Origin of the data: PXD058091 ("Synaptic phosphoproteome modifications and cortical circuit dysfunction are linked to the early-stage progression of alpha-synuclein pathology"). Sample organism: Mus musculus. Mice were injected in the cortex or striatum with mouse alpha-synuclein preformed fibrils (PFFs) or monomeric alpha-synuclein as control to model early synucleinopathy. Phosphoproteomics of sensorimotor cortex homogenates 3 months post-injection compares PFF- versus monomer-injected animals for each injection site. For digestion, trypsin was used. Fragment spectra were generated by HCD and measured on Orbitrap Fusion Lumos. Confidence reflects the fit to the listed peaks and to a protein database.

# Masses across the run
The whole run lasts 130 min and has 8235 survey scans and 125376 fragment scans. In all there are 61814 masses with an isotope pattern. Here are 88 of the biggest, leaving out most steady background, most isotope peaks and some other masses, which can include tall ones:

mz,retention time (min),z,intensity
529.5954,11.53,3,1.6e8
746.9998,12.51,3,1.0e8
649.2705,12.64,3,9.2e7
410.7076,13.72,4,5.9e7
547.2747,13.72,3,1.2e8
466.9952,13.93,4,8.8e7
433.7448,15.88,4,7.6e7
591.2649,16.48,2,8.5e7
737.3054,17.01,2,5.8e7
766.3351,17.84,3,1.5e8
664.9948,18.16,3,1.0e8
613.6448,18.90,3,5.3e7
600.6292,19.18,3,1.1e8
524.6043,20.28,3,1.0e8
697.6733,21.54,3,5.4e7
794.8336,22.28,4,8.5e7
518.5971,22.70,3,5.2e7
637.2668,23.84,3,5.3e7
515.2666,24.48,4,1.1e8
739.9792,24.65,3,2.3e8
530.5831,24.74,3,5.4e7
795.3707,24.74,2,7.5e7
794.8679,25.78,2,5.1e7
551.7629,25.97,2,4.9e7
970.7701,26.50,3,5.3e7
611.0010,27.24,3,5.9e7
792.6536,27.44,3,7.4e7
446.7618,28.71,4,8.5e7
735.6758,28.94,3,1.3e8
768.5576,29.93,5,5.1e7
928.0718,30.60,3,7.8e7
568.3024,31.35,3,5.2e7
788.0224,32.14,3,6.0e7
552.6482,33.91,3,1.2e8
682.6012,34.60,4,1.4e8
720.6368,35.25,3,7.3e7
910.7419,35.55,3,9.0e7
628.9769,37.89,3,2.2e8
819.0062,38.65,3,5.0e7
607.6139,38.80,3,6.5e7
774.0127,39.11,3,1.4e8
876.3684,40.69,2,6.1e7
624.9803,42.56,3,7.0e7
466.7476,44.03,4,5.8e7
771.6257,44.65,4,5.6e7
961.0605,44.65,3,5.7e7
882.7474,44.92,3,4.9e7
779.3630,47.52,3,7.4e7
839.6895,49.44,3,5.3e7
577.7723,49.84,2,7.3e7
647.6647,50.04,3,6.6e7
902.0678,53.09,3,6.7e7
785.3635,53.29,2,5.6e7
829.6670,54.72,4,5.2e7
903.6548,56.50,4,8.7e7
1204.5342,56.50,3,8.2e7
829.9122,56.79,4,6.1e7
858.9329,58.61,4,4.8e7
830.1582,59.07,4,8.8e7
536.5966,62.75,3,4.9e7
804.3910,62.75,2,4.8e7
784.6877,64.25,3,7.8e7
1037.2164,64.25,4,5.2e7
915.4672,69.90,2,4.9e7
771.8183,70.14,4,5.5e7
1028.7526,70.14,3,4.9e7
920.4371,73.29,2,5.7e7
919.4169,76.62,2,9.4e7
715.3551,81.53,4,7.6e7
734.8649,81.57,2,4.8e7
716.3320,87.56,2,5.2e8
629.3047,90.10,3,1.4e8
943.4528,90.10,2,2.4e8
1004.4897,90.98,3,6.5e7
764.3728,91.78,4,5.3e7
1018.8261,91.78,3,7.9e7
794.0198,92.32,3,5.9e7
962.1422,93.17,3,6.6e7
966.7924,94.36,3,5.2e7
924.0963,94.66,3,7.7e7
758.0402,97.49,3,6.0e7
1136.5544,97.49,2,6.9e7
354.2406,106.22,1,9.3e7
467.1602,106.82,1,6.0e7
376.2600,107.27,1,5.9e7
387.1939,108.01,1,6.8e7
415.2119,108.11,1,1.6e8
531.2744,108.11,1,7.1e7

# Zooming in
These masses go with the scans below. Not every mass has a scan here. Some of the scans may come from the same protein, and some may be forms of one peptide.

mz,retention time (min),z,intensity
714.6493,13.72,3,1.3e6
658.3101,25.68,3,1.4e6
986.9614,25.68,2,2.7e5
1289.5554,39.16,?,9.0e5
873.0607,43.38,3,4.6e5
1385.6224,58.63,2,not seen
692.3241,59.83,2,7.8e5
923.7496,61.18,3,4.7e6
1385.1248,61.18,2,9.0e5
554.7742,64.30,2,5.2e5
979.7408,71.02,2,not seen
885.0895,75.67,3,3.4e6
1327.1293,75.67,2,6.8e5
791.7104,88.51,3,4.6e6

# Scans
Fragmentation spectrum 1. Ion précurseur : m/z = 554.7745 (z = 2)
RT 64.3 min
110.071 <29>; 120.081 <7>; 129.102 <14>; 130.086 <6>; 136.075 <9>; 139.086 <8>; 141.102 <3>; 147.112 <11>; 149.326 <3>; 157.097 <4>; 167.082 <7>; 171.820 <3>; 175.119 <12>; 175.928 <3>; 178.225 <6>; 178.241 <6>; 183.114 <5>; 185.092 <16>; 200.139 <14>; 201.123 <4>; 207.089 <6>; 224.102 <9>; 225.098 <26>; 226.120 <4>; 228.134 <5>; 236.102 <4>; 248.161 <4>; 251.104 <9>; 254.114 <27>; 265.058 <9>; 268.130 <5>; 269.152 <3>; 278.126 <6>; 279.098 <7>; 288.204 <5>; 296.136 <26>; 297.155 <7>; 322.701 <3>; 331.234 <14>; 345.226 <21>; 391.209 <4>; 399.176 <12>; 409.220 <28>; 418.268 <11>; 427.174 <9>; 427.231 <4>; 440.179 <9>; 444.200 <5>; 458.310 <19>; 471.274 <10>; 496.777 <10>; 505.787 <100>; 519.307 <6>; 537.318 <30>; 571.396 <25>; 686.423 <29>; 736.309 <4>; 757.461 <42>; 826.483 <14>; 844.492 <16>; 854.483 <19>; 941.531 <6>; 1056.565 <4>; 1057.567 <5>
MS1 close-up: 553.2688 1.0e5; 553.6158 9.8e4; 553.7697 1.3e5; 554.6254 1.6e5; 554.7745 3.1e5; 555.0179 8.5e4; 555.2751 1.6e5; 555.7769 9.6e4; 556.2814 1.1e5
Annotated peaks:
y1 +R 175.119
y2 +L 288.204
y3 +G 345.226
y4 +L 458.310
y5 +L 571.396
y6 +D 686.423
y7 +A 757.461
y8 +S 844.492
y9(2+) +P 471.274
b2 +S[Phospho]P 265.058
y8-18 826.483
b2-98 167.082
b3-98 254.114
b5-98 440.179
parent-98(2+) 505.787
int(PS-28) 157.097
int(PS) 185.092
Rank 1: S[Phospho]PSADLLGLR
Estimated probability: 99%
Protein: AP-2 complex subunit alpha-1 (Ap2a1, P17426)

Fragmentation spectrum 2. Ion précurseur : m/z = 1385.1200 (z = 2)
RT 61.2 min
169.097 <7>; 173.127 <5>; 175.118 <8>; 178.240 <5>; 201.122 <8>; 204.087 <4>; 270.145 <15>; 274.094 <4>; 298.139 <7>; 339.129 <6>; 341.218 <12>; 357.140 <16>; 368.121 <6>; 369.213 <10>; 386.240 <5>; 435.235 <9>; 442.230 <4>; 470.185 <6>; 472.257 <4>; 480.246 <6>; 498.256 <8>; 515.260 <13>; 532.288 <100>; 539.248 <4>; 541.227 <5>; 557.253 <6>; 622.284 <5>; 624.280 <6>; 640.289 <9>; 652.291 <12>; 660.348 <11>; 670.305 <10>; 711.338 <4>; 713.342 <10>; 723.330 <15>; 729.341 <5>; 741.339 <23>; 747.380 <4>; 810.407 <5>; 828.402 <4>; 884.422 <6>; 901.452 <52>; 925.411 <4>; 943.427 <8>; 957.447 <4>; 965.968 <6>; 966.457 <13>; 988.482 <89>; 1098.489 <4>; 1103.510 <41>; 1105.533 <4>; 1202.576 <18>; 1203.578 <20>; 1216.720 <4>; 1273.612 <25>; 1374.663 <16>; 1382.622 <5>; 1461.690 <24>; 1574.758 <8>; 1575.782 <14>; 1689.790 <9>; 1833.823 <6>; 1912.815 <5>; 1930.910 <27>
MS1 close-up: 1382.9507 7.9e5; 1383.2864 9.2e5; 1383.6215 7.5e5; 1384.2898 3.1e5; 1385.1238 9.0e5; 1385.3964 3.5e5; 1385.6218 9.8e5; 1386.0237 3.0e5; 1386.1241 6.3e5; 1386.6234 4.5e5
Annotated peaks:
y1 +R 175.118
y3 +PY 435.235
y4 +P 532.288
y5 +Q 660.348
y6 +S 747.380
y8 +PG 901.452
y9 +S 988.482
y10 +D 1103.510
y11 +V 1202.576
y12 +A 1273.612
y13 +T 1374.663
y14 +S 1461.690
y16 +DL 1689.790
y19 +PGS 1930.910
y19(2+) 965.968
b2 +TV 201.122
b3 +S[Phospho] 368.121
y4-17 515.260
y8-17 884.422
y19-17(2+) 957.447
b3-98 270.145
b4-98 369.213
b5-98 498.256
b7-98 670.305
b8-98 741.339
a2 173.127
int(AP) 169.097
int(PGSD) 357.140
int(PGSDLS) 557.253
y11 iso1 1203.578
Rank 1: TVS[Phospho]VEGDAPGSDLSTAVDSPGSQPPYR
Estimated probability: 95%
Not ruled out: T[Phospho]VSVEGDAPGSDLSTAVDSPGSQPPYR, 5%
The doubt is over which residue is modified.
Protein: a variant or close relative of IQ motif and SEC7 domain-containing protein 2 (Iqsec2, Q5DU25)

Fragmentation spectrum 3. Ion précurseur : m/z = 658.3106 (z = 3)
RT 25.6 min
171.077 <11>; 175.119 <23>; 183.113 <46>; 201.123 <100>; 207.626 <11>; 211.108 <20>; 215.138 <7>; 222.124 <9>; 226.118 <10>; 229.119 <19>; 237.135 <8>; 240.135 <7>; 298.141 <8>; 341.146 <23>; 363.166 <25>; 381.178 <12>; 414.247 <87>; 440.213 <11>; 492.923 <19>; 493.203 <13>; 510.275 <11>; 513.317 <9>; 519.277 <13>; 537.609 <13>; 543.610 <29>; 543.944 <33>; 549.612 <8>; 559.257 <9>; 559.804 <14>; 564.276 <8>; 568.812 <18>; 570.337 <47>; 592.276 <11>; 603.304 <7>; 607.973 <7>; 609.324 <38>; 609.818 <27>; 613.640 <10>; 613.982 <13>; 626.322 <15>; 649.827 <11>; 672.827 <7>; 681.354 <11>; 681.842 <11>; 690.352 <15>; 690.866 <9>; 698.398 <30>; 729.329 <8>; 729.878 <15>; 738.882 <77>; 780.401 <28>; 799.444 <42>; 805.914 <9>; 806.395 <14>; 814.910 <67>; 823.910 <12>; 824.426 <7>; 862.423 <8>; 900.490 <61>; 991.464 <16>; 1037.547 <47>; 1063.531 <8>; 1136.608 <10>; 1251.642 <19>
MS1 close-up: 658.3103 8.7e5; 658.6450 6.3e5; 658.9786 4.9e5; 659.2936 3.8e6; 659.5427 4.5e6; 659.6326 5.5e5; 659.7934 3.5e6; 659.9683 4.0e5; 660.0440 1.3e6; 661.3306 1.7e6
Annotated peaks:
y1 +R 175.119
y4 +PAA 414.247
y4(2+) 207.626
y5 +V 513.317
y6 +G 570.337
y7 +Q 698.398
y8 +T 799.444
y9 +T 900.490
y10 +H 1037.547
y10(2+) 519.277
y11 +V 1136.608
y11(2+) 568.812
y12 +D 1251.642
y12(2+) 626.322
y13(2+) +Q 690.352
y14(2+) +P 738.882
b2 +EV 229.119
y10-18(2+) 510.275
y11-18(2+) 559.804
y13-18(2+) 681.354
y13-17(2+) 681.842
y14-18(2+) 729.878
y15-98(2+) 780.401
y16-98(2+) 823.910
b2-18 211.108
b3-18 298.141
a2 201.123
int(PQ) 226.118
int(VH) 237.135
int(PAA) 240.135
int(PQD) 341.146
int(PQDV) 440.213
Rank 1: EVST[Phospho]PQDVHTTQGVPAAR
Estimated probability: 95%
Protein: Intermembrane lipid transfer protein VPS13C (Vps13c, Q8BX70)

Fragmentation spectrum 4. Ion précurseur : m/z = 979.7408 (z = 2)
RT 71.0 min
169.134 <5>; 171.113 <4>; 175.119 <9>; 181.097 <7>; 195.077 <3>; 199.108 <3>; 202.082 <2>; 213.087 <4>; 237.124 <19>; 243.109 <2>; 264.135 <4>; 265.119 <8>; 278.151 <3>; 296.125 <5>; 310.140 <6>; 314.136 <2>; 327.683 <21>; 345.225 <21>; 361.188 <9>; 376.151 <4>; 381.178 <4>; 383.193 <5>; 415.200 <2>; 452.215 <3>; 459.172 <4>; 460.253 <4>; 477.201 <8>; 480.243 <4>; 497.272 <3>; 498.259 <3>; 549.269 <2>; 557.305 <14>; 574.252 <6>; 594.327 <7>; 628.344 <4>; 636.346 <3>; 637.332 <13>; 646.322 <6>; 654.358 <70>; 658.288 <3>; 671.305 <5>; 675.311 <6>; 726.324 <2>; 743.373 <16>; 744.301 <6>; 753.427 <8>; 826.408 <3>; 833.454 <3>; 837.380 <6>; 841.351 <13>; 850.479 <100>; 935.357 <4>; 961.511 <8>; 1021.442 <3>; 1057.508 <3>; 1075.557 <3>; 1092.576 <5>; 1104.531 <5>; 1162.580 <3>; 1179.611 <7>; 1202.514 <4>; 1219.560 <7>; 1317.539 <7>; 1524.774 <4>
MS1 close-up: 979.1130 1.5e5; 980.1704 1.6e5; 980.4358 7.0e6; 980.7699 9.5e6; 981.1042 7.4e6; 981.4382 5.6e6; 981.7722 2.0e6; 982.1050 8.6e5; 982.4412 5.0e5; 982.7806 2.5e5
Annotated peaks: no assignments
Rank 1: no reliable match

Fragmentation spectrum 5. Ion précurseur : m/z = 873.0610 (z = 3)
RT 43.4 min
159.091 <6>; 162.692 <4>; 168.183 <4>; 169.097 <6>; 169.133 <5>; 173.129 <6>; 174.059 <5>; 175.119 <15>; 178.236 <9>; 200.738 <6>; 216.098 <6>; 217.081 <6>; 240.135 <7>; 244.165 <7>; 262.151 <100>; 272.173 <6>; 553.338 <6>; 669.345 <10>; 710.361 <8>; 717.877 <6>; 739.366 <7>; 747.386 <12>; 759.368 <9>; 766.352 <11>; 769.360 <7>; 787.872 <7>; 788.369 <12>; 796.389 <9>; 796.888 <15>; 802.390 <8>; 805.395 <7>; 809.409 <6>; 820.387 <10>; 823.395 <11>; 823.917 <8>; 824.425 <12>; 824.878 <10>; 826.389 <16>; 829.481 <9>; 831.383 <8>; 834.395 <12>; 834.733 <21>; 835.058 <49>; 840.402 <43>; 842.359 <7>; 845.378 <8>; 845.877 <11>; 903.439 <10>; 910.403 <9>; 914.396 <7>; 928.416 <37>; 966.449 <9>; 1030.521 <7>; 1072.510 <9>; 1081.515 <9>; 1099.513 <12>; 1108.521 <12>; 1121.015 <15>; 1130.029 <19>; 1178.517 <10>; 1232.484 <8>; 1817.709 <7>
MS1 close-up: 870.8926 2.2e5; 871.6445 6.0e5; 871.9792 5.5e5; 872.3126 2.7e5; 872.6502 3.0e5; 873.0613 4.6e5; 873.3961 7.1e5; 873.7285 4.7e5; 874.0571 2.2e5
Annotated peaks:
y1 +R 175.119
y2 +S 262.151
y8 928.416
b1 +[Acetyl]-M 174.059
b13(2+) 787.872
b14(2+) +D 845.378
b19(2+) 1121.015
b20(2+) +D 1178.517
y8-18 910.403
y18-98(2+) 1030.521
b9-98 966.449
b14-98(2+) 796.389
parent-98(3+) 840.402
b13(2+) iso1 788.369
b14-98(2+) iso1 796.888
b14(2+) iso1 845.877
Rank 1: [Acetyl]-MNTAPSRPS[Phospho]PTRRDPYSFGDSR
Estimated probability: 60%
Not ruled out: [Acetyl]-MNTAPS[Phospho]RPSPTRRDPYSFGDSR, 15%; [Acetyl]-MNTAPSRPSPT[Phospho]RRDPYSFGDSR, 10%; something else, 15%
The doubt is over which residue is modified.
Protein: Nuclear receptor coactivator 5 (Ncoa5, Q91W39)

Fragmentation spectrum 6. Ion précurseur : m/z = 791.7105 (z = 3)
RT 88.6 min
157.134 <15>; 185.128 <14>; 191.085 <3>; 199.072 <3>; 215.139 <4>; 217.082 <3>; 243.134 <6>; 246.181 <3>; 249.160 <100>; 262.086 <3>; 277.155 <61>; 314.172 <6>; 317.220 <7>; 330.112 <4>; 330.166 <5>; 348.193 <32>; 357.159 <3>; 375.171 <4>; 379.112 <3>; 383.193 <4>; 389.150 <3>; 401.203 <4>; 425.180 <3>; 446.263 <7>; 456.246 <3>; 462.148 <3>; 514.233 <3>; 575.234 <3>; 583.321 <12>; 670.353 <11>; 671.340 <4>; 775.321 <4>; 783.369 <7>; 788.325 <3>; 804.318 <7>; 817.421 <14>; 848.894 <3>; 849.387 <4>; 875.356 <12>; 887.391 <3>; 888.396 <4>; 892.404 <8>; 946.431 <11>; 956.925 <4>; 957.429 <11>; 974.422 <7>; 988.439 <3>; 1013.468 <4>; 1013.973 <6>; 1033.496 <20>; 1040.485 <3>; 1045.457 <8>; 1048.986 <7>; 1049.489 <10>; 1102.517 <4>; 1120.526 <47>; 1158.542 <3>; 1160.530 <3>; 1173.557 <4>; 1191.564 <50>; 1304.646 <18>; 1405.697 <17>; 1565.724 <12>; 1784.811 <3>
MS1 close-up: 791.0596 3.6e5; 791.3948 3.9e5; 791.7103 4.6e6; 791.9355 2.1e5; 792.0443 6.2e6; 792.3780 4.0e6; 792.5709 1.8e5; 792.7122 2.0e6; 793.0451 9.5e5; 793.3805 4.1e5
Annotated peaks:
y2 +VK 246.181
y3 +A 317.220
y4 +E 446.263
y5 +H 583.321
y6 +S 670.353
y7 +F 817.421
y9 +SE 1033.496
y10 +S 1120.526
y11 +A 1191.564
y12 +L 1304.646
y13 +T 1405.697
y14 +C[Carbamidomethyl] 1565.724
y14(2+) 783.369
y15(2+) +M 848.894
y16(2+) +S 892.404
y17(2+) +E 956.925
y18(2+) +L 1013.468
y19(2+) +A 1048.986
b2 +YL 277.155
b3 +A 348.193
y10-18 1102.517
y11-18 1173.557
a2 249.160
int(LA-28) 157.134
int(LA) 185.128
int(ES-18) 199.072
int(TL) 215.139
int(ES) 217.082
int(LE) 243.134
int(C[Carbamidomethyl]T) 262.086
int(ALE) 314.172
int(LES) 330.166
int(C[Carbamidomethyl]TL-18) 357.159
int(C[Carbamidomethyl]TL) 375.171
int(SMC[Carbamidomethyl]) 379.112
int(ALES) 401.203
int(SHEA) 425.180
y18(2+) iso1 1013.973
y19(2+) iso1 1049.489
Rank 1: YLALESMC[Carbamidomethyl]TLASSEFSHEAVK
Estimated probability: 99%
Protein: AP-2 complex subunit alpha-1 (Ap2a1, P17426) (or a close relative)

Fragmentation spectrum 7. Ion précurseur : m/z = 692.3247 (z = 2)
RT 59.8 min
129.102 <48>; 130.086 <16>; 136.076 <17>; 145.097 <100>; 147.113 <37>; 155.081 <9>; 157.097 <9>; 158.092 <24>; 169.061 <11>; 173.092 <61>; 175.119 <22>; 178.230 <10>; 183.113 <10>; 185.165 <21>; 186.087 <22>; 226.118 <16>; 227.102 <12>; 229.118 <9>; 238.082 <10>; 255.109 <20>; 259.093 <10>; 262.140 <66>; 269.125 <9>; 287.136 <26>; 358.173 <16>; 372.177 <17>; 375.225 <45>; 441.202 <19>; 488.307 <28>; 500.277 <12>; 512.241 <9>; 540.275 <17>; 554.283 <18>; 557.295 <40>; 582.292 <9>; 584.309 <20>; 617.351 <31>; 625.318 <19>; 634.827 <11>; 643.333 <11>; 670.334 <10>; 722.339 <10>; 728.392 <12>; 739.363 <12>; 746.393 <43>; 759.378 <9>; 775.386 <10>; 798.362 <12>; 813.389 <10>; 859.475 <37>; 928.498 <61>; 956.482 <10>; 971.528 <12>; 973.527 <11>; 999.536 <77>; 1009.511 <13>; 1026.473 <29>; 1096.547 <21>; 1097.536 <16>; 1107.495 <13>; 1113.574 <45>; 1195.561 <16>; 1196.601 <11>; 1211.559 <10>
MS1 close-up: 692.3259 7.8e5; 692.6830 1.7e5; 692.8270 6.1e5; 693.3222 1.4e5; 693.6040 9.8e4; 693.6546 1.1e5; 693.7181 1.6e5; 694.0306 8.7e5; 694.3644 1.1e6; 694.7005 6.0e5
Annotated peaks:
y1 +K 147.113
y2 +D 262.140
y3 +I 375.225
y4 +I 488.307
y5 +E 617.351
y6 +E 746.393
y7 +L 859.475
y8 +S[Phospho] 1026.473
y10 +NA 1211.559
b2 +TA 173.092
b3 +N 287.136
b4 +A 358.173
y1-18 129.102
y1-17 130.086
y8-98 928.498
y9-98 999.536
y9-98(2+) 500.277
y10-98 1113.574
y10-98(2+) 557.295
b2-18 155.081
b3-18 269.125
b6-98 540.275
b8-98 798.362
a2 145.097
parent-98(2+) 643.333
int(AN-28) 158.092
int(AN) 186.087
int(ID) 229.118
int(EE) 259.093
int(LEE) 372.177
Rank 1: TANAS[Phospho]LEEIIDK
Estimated probability: 99%
Protein: Intermembrane lipid transfer protein VPS13C (Vps13c, Q8BX70)

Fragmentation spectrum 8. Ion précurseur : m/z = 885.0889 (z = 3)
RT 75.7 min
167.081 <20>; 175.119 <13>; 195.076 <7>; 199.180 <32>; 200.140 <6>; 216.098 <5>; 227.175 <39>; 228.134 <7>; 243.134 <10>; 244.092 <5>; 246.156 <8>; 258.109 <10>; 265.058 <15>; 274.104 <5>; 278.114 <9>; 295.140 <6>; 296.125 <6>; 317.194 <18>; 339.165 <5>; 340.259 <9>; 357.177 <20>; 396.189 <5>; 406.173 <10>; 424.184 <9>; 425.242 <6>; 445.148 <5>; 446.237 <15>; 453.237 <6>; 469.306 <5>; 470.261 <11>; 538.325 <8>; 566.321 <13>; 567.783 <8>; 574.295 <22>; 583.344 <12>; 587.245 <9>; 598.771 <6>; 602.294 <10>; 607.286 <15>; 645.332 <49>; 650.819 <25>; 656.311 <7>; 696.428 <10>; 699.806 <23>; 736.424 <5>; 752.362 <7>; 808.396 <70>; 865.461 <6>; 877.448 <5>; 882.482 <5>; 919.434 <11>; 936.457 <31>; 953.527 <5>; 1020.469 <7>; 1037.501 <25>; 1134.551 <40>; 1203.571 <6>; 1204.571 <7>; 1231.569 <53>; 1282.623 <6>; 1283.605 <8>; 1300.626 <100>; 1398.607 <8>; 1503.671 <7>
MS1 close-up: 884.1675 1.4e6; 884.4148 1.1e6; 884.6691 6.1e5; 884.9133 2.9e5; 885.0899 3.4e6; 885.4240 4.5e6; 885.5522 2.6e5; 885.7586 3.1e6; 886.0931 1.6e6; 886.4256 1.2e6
Annotated peaks:
y1 +R 175.119
y2 +A 246.156
y3 +A 317.194
y4 +E 446.237
y5 +Q 574.295
y6 +A 645.332
y7 +Y 808.396
y8 +Q 936.457
y9 +T 1037.501
y10 +P 1134.551
y10(2+) 567.783
y12 +PS[Phospho] 1398.607
y12(2+) 699.806
b2 +IL 227.175
b3 +L 340.259
b4 +E 469.306
b5 +N 583.344
b6 +L 696.428
b9 +GEA 953.527
y7-17(2+) 396.189
y8-17 919.434
y9-17 1020.469
y11-98 1203.571
y11-98(2+) 602.294
y12-98 1300.626
y12-98(2+) 650.819
b5-17 566.321
b7-17 736.424
b8-17 865.461
a2 199.180
int(NL-28) 200.140
int(SQ) 216.098
int(NL) 228.134
int(LE) 243.134
int(EN) 244.092
int(QE) 258.109
int(PS[Phospho]) 265.058
int(LEN-18) 339.165
int(LEN) 357.177
int(LLEN) 470.261
y11-98 iso1 1204.571
Rank 1: ILLENLGEASSQPS[Phospho]PTQYAQEAAR
Estimated probability: 99%
Protein: Intermembrane lipid transfer protein VPS13C (Vps13c, Q8BX70)

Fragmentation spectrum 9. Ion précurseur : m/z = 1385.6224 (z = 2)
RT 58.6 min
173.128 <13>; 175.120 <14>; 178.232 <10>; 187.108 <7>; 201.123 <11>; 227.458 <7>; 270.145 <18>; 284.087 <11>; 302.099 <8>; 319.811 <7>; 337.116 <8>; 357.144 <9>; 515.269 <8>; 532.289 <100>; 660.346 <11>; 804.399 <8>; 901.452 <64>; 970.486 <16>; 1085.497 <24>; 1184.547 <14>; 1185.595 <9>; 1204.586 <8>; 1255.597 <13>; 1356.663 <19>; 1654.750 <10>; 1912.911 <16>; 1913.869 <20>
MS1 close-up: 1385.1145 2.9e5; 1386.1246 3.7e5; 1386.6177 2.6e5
Annotated peaks:
y1 +R 175.120
y4 +PPY 532.289
y5 +Q 660.346
y7 +GS 804.399
y8 +P 901.452
y15 1654.750
b2 +TV 201.123
y10-98 1085.497
y12-98 1255.597
y13-98 1356.663
y19-98 1912.911
b3-18 270.145
a2 173.128
int(VS) 187.108
int(EGD-18) 284.087
int(EGD) 302.099
Rank 1: TVSVEGDAPGSDLSTAVDS[Phospho]PGSQPPYR via the M+1 peak
Estimated probability: 99%
Protein: a variant or close relative of IQ motif and SEC7 domain-containing protein 2 (Iqsec2, Q5DU25)

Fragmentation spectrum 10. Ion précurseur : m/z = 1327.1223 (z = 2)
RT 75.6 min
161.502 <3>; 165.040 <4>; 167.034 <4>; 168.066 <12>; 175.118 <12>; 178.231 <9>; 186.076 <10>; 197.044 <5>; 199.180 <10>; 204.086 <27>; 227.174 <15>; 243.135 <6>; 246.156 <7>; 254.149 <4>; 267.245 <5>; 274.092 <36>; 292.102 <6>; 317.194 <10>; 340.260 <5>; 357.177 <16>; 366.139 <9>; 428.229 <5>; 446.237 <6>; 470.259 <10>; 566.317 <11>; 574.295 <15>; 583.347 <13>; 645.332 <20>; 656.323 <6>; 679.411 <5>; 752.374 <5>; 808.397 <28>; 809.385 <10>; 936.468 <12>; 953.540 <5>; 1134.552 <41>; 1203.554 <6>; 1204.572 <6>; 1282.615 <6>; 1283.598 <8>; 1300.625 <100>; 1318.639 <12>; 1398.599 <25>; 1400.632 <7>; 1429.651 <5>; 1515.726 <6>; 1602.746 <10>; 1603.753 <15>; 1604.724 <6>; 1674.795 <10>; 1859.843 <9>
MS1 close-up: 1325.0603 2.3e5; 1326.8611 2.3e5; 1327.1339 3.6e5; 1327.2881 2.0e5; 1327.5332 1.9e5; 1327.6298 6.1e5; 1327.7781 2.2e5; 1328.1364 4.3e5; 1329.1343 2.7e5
Same neutral mass as scan 8, in a different charge state and at about the same time. Recurring here: scan 8's y3, y4, y5, y6, y7, y8, y10 and y12.
Annotated peaks:
y1 +R 175.118
y2 +A 246.156
y3 +A 317.194
y4 +E 446.237
y5 +Q 574.295
y6 +A 645.332
y7 +Y 808.397
y8 +Q 936.468
y10 +PT 1134.552
y12 +PS[Phospho] 1398.599
b2 +IL 227.174
b3 +L 340.260
b5 +EN 583.347
b9 953.540
y4-18 428.229
y12-98 1300.625
y14-98 1515.726
y15-98 1602.746
y18-98 1859.843
b5-17 566.317
b6-17 679.411
a2 199.180
int(LE) 243.135
int(LEN) 357.177
int(LLEN) 470.259
y15-98 iso1 1603.753
Rank 1: ILLENLGEASSQPS[Phospho]PTQYAQEAAR
Estimated probability: 90%
Protein: Intermembrane lipid transfer protein VPS13C (Vps13c, Q8BX70)

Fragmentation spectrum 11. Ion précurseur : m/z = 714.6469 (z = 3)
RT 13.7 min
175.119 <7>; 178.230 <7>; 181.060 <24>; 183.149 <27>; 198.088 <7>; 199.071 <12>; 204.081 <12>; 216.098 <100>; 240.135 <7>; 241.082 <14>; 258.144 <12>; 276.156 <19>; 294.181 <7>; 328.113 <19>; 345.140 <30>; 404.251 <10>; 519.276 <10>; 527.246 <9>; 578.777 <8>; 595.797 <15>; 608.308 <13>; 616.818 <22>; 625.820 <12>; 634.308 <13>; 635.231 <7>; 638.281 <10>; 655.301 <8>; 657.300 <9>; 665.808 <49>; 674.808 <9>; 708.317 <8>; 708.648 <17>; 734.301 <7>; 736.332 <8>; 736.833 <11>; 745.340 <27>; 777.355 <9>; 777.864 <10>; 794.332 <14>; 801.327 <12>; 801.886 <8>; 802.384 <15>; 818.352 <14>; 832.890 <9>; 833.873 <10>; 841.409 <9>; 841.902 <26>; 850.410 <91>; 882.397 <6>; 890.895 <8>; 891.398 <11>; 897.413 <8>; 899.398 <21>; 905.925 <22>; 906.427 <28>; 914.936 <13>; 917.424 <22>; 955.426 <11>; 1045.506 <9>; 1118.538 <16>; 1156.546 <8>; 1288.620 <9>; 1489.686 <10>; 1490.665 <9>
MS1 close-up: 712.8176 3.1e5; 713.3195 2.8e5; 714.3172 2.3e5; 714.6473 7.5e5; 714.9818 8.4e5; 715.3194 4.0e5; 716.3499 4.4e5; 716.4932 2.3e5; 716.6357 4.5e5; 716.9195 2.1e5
Annotated peaks:
y2 +EK 276.156
y3 +K 404.251
y4 +D 519.276
y5 +D 634.308
y13(2+) 794.332
y15(2+) +PI 899.398
b2 +SQ 216.098
b3 +E 345.140
y2-18 258.144
y7-98 818.352
y8-98 917.424
y13-98 1489.686
y13-98(2+) 745.340
y14-98(2+) 801.886
y15-98(2+) 850.410
y16-98(2+) 914.936
b2-18 198.088
b2-17 199.071
b3-17 328.113
parent-18(3+) 708.648
int(PISND) 527.246
int(PISNDQ) 655.301
y14-98(2+) iso1 802.384
Rank 1: SQEPISNDQKVS[Phospho]DDDKEK
Estimated probability: 99%
Protein: Protein LYRIC (Mtdh, Q80WJ7)

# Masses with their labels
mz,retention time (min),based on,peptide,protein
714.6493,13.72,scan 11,SQEPISNDQKVS[Phospho]DDDKEK,Mtdh
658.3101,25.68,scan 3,EVST[Phospho]PQDVHTTQGVPAAR,Vps13c
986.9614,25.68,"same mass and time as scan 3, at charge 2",EVST[Phospho]PQDVHTTQGVPAAR,Vps13c
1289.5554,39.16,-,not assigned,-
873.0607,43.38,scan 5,[Acetyl]-MNTAPSRPS[Phospho]PTRRDPYSFGDSR (site uncertain),Ncoa5
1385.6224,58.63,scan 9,TVSVEGDAPGSDLSTAVDS[Phospho]PGSQPPYR via the M+1 peak,a variant or close relative of Iqsec2
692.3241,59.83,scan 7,TANAS[Phospho]LEEIIDK,Vps13c
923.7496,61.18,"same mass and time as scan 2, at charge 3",TVS[Phospho]VEGDAPGSDLSTAVDSPGSQPPYR (site uncertain),a variant or close relative of Iqsec2
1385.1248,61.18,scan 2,TVS[Phospho]VEGDAPGSDLSTAVDSPGSQPPYR (site uncertain),a variant or close relative of Iqsec2
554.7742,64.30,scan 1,S[Phospho]PSADLLGLR,Ap2a1
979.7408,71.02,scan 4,not assigned,-
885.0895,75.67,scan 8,ILLENLGEASSQPS[Phospho]PTQYAQEAAR,Vps13c
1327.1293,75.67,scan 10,ILLENLGEASSQPS[Phospho]PTQYAQEAAR,Vps13c
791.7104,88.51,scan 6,YLALESMC[Carbamidomethyl]TLASSEFSHEAVK,Ap2a1 (or a close relative)

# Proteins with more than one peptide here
- Scans 1 and 6: 2 peptides of AP-2 complex subunit alpha-1 (Ap2a1, P17426). These scans cover residues 347-367 and 655-664 of its 977 residues. 1 of the peptides could also come from a close relative.
- Scans 3, 7, 8 and 10: 3 peptides of Intermembrane lipid transfer protein VPS13C (Vps13c, Q8BX70). These scans cover residues 732-743, 1394-1411 and 1878-1901 of its 3748 residues.